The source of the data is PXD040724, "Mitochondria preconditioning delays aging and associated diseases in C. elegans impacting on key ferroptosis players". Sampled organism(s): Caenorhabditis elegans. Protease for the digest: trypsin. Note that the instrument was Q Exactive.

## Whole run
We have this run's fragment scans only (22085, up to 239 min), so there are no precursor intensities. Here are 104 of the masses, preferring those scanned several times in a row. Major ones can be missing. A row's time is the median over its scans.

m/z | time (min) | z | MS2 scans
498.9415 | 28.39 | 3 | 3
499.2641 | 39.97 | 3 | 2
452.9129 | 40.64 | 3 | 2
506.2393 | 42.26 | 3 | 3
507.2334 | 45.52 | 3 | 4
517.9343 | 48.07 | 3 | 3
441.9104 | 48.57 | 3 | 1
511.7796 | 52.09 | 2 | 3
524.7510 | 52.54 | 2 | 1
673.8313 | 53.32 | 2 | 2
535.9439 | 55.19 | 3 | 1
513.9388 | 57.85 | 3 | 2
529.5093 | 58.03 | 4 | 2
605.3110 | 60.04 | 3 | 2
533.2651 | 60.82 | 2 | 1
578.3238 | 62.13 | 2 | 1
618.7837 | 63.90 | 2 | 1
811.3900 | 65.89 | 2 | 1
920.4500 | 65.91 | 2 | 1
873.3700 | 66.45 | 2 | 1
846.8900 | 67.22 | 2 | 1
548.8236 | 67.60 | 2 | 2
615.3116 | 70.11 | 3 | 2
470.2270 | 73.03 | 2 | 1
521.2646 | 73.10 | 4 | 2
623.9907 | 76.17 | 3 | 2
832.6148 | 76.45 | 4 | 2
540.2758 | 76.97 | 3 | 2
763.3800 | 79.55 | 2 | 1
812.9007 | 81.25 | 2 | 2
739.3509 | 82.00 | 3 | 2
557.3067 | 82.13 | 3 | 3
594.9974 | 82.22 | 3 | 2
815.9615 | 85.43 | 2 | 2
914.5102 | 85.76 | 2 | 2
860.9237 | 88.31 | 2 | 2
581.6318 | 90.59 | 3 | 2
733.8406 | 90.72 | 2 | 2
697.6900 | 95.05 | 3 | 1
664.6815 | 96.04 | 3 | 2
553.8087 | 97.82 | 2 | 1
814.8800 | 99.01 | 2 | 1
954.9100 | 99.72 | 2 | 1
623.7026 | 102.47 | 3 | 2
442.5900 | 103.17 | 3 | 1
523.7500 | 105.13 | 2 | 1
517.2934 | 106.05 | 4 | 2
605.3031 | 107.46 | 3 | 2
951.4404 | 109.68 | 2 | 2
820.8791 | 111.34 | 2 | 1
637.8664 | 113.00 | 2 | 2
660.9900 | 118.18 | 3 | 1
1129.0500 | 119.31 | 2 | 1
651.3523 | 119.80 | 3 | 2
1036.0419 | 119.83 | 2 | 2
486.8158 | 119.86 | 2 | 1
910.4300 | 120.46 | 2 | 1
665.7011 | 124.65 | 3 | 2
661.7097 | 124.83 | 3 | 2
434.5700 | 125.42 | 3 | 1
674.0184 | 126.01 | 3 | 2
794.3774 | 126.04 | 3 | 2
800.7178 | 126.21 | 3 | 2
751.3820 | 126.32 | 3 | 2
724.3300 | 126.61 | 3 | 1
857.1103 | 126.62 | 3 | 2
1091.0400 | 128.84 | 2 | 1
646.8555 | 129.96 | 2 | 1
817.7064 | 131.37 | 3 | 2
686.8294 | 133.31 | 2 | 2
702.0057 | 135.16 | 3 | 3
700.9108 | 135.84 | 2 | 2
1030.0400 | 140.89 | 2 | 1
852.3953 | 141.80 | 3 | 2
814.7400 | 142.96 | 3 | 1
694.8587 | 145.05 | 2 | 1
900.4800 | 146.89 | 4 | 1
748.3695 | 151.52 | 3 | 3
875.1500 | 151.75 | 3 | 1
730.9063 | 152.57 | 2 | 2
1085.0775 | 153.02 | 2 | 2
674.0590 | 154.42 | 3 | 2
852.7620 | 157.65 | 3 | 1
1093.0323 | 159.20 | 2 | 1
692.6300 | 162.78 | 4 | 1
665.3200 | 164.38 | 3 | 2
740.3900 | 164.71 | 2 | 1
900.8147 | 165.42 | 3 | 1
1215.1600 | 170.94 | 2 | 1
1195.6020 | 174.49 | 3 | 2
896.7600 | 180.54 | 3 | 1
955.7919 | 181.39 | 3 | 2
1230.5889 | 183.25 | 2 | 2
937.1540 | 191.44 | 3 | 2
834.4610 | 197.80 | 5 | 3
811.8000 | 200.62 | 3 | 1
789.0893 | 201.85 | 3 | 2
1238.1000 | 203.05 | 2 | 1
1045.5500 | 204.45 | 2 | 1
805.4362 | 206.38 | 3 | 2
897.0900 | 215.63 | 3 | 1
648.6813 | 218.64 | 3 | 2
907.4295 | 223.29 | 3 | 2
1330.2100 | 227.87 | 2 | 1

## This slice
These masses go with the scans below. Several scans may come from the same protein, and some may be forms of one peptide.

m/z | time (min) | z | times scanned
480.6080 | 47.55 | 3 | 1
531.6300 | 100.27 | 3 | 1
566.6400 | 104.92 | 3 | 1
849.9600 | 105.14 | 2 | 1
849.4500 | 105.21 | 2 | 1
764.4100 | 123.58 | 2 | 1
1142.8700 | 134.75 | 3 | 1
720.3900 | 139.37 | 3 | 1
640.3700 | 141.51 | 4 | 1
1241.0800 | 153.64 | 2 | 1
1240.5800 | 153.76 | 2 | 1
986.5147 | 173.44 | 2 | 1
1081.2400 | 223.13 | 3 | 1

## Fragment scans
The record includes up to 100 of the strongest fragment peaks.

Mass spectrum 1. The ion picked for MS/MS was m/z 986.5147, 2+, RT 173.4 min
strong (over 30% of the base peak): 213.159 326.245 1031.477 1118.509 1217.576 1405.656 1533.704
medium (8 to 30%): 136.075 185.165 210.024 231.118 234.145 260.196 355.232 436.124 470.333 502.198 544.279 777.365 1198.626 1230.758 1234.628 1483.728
Peaks accounted for: 136.075 imm Y, 185.165 a2, 213.159 b2, 231.118 internal-MV, 234.145 y2, 326.245 b3, 355.232 internal-LLGA, 544.279 y4, 1031.477 y9, 1118.509 y10, 1217.576 y11, 1405.656 y13, 1533.704 y15
Possible identities:
* VLLLGAGMVSGPFADFYSK (99%)

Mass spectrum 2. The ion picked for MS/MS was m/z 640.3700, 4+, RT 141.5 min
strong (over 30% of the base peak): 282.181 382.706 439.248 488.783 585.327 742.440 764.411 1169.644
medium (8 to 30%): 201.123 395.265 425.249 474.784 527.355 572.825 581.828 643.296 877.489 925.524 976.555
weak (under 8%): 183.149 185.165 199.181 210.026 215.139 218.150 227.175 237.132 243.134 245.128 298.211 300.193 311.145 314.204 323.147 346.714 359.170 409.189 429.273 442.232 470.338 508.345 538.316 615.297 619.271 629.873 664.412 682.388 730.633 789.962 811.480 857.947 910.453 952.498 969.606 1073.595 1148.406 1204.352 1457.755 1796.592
Peaks accounted for: 199.181 a2, 201.123 y2-NH3, 218.150 y2, 227.175 b2, 245.128 internal-PF, 300.193 y3-NH3, 314.204 internal-SLL, 359.170 internal-PFN, 382.706 b6++, 409.189 internal-FNF, 439.248 b7++, 488.783 b8++, 527.355 y5, 538.316 b9++, 572.825 b10-H2O++, 581.828 b10++, 585.327 y10++, 643.296 internal-PFNFH, 664.412 y6, 764.411 b6, 811.480 y7, 877.489 b7, 925.524 y8, 976.555 b8, 1169.644 y10
Possible identities:
* LIREHDLVVSLLPFNFHPLVAK isolated at M+1 (99%)

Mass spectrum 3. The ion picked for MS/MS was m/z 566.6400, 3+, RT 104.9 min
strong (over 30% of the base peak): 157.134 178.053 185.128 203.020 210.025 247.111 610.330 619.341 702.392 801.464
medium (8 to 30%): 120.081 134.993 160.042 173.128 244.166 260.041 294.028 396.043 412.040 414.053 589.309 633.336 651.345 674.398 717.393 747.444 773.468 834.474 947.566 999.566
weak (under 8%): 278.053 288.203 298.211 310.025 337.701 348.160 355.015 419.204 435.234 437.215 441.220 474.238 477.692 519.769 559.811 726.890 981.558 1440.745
Peaks accounted for: 120.081 imm F, 247.111 y2, 348.160 y3, 419.204 internal-RDF, 435.234 internal-VPTH, 437.215 internal-PTHT, 559.811 b10-H2O++, 589.309 b5, 610.330 b11-H2O++, 619.341 b11++, 651.345 internal-PTHTIT, 674.398 a6, 702.392 b6, 717.393 b13-H2O++, 773.468 a7, 801.464 b7, 981.558 b9-H2O, 999.566 b9
Possible identities:
* LRDFGIVPTHTITPM (99%)

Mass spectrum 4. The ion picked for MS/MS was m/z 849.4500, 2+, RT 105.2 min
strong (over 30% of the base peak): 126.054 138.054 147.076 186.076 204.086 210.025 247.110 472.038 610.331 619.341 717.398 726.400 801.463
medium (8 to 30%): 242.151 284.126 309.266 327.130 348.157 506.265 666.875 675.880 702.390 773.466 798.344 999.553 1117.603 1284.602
The same neutral mass as scan 3, at another charge and at about the same time. Shared peaks include scan 3's b6, b7, b9, b11++, y2 and y3.
Peaks accounted for: 247.110 y2, 348.157 y3, 610.331 b11-H2O++, 619.341 b11++, 666.875 b12-H2O++, 675.880 b12++, 702.390 b6, 717.398 b13-H2O++, 726.400 b13++, 773.466 a7, 801.463 b7, 999.553 b9
Possible identities:
* LRDFGIVPTHTITPM (90%)

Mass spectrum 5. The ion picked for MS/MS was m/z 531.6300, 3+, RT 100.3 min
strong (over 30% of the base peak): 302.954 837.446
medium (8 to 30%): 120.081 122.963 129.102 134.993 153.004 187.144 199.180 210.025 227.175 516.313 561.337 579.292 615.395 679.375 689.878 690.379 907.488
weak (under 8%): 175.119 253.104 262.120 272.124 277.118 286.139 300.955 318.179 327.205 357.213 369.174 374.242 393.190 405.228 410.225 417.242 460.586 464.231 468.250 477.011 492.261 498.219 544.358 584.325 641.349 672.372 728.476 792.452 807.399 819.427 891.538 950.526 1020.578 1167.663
Peaks accounted for: 120.081 imm F, 129.102 y1-H2O, 187.144 a2, 544.358 y4, 584.325 y9++, 615.395 y5, 641.349 y10++, 689.878 y11++, 728.476 y6, 891.538 y7, 1020.578 y8, 1167.663 y9
Possible identities:
* LTPNFEYIAQLRK (90%)

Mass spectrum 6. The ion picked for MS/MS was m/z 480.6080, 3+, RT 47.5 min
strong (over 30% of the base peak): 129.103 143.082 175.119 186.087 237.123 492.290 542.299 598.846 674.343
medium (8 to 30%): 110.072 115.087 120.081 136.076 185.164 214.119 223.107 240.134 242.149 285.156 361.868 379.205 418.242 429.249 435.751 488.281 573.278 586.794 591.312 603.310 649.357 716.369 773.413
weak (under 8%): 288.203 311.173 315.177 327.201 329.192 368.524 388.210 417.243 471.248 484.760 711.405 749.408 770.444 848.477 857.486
Peaks accounted for: 175.119 y1, 315.177 y5++, 327.201 internal-NVL, 379.205 y6++, 435.751 y7++, 492.290 y8++, 598.846 y10++
Possible identities:
* SGVNVLIQPSNRR (99%)

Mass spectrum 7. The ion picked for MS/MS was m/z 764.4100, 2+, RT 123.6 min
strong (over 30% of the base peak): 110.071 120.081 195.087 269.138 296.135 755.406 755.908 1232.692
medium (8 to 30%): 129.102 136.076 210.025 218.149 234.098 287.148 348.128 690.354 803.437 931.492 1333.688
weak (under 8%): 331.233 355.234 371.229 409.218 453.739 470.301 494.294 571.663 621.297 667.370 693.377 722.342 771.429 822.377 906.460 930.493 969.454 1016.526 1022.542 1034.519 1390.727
Peaks accounted for: 110.071 imm H, 129.102 y1-H2O, 136.076 imm Y, 195.087 b2, 218.149 y2, 296.135 b3, 331.233 y3, 409.218 b8-H2O++, 453.739 b9++, 494.294 y4, 621.297 b6, 667.370 y12++, 722.342 b7, 755.406 precursor-H2O++, 755.908 precursor-NH3++, 906.460 b9, 1016.526 b10-H2O, 1022.542 y9, 1034.519 b10, 1232.692 y11
Possible identities:
* HGTPIDTLAQYLAK (99%)

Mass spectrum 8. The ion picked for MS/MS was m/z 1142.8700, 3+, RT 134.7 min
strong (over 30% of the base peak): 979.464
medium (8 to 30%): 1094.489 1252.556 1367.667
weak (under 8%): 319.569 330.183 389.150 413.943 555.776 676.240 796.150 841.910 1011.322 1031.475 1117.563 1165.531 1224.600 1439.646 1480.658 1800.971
Peaks accounted for: 389.150 internal-LC[+57.0215]D, 676.240 b6-H2O, 979.464 y9, 1031.475 b18++, 1094.489 y10, 1165.531 y11, 1252.556 y12, 1480.658 y14
Possible identities:
* YDTPGC[+57.0215]PTLPHHLIALC[+57.0215]DISADPGGSVEFMR (60%)

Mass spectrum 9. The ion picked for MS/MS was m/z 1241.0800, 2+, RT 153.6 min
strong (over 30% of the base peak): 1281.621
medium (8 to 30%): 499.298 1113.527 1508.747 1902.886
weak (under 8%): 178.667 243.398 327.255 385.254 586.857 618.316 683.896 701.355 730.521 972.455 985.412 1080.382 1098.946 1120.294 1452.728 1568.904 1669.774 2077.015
Peaks accounted for: 385.254 y3, 499.298 y4, 701.355 y6, 1113.527 y9, 1281.621 y11, 1508.747 y14, 1902.886 y17
Possible identities:
* ITSFESFC[+57.0215]GGLPAPEWSDNPLR isolated at M+1 (90%)

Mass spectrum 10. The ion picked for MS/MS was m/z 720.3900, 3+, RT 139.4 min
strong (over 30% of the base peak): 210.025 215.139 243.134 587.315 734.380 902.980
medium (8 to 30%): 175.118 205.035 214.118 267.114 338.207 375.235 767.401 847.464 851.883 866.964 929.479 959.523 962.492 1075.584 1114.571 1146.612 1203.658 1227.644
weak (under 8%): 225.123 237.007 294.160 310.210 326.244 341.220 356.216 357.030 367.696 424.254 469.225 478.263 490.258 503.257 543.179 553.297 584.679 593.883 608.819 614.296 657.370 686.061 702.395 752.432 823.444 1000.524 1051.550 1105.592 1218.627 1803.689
Peaks accounted for: 175.118 y1, 215.139 a2, 225.123 b2-H2O, 243.134 b2, 294.160 y5++, 338.207 b3-H2O, 356.216 b3, 367.696 y6++, 375.235 y3, 490.258 y4, 587.315 y5, 657.370 y11-H2O++, 734.380 y6, 823.444 y14++, 847.464 y7, 866.964 y15++, 962.492 y8, 1075.584 y9, 1203.658 y10
Possible identities:
* ELIASLSNQKLDIFPDSLR (90%)

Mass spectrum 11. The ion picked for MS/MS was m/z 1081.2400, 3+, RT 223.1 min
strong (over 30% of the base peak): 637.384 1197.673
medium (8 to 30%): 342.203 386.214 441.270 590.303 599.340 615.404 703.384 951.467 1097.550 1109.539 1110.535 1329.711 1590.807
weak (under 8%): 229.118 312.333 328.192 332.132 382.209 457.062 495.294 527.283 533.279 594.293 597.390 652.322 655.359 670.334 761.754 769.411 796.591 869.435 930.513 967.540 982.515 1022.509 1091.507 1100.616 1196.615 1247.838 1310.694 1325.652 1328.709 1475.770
Peaks accounted for: 229.118 internal-VE, 342.203 b3, 382.209 internal-PGLN, 386.214 y3, 441.270 b4, 495.294 internal-PGLNL, 527.283 internal-PSGSVV, 533.279 y4, 590.303 y5, 599.340 y11++, 703.384 y6, 769.411 b8, 930.513 y8, 967.540 b10, 1100.616 y10, 1196.615 b12, 1197.673 y11, 1328.709 y12, 1329.711 y12 M+1, 1475.770 y13, 1590.807 y14
Possible identities:
* IVEVPSGSVVDNLIDIDFMPGLNLIGFPNR isolated at M+1 (98%)

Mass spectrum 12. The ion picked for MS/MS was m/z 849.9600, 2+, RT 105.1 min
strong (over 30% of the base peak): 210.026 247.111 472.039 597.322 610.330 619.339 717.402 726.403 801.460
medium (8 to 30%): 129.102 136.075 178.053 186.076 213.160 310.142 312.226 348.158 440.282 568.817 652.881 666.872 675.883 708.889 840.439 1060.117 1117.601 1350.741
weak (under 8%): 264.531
Peaks accounted for: 213.160 internal-IV, 247.111 y2, 348.158 y3, 568.817 b10++, 610.330 b11-H2O++, 619.339 b11++, 666.872 b12-H2O++, 675.883 b12++, 717.402 b13-H2O++, 726.403 b13++, 801.460 b7, 840.439 precursor-H2O++, 1350.741 b12
Possible identities:
* LRDFGIVPTHTITPM isolated at M+1 (80%)

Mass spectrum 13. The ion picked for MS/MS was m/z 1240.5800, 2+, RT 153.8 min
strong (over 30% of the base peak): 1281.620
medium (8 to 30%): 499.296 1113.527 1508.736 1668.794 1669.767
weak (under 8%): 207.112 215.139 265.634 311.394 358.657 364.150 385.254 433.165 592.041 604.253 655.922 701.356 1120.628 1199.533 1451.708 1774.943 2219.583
Peaks accounted for: 215.139 b2, 364.150 internal-SFE, 385.254 y3, 499.296 y4, 701.356 y6, 1113.527 y9, 1199.533 b11, 1281.620 y11, 1451.708 y13, 1508.736 y14, 1668.794 y15
Possible identities:
* ITSFESFC[+57.0215]GGLPAPEWSDNPLR (90%)

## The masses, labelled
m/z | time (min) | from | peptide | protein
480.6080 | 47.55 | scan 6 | SGVNVLIQPSNRR | aass-1
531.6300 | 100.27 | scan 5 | LTPNFEYIAQLRK | aass-1
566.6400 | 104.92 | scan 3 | LRDFGIVPTHTITPM | aass-1
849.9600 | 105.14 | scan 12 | LRDFGIVPTHTITPM isolated at M+1 (uncertain) | aass-1, if the peptide is right
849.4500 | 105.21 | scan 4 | LRDFGIVPTHTITPM | aass-1
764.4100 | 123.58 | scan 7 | HGTPIDTLAQYLAK | aass-1
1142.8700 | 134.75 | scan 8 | YDTPGC[+57.0215]PTLPHHLIALC[+57.0215]DISADPGGSVEFMR (uncertain) | aass-1, if the peptide is right
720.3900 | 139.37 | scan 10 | ELIASLSNQKLDIFPDSLR | aass-1
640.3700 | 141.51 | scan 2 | LIREHDLVVSLLPFNFHPLVAK isolated at M+1 | aass-1
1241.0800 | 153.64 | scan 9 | ITSFESFC[+57.0215]GGLPAPEWSDNPLR isolated at M+1 | aass-1
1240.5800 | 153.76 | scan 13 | ITSFESFC[+57.0215]GGLPAPEWSDNPLR | aass-1
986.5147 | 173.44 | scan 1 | VLLLGAGMVSGPFADFYSK | aass-1
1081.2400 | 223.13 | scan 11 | IVEVPSGSVVDNLIDIDFMPGLNLIGFPNR isolated at M+1 | aass-1

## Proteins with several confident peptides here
- Scans 1, 2, 3, 4, 5, 6, 7, 9, 10, 11 and 13: 9 peptides of Saccharopine dehydrogenase (aass-1, U4PFH6). These scans cover residues 59-71, 478-490, 511-529, 571-592, 654-675, 701-730, 791-809, 838-851 and 938-952 of its 952 residues. Scans 8 and 12 may belong here too.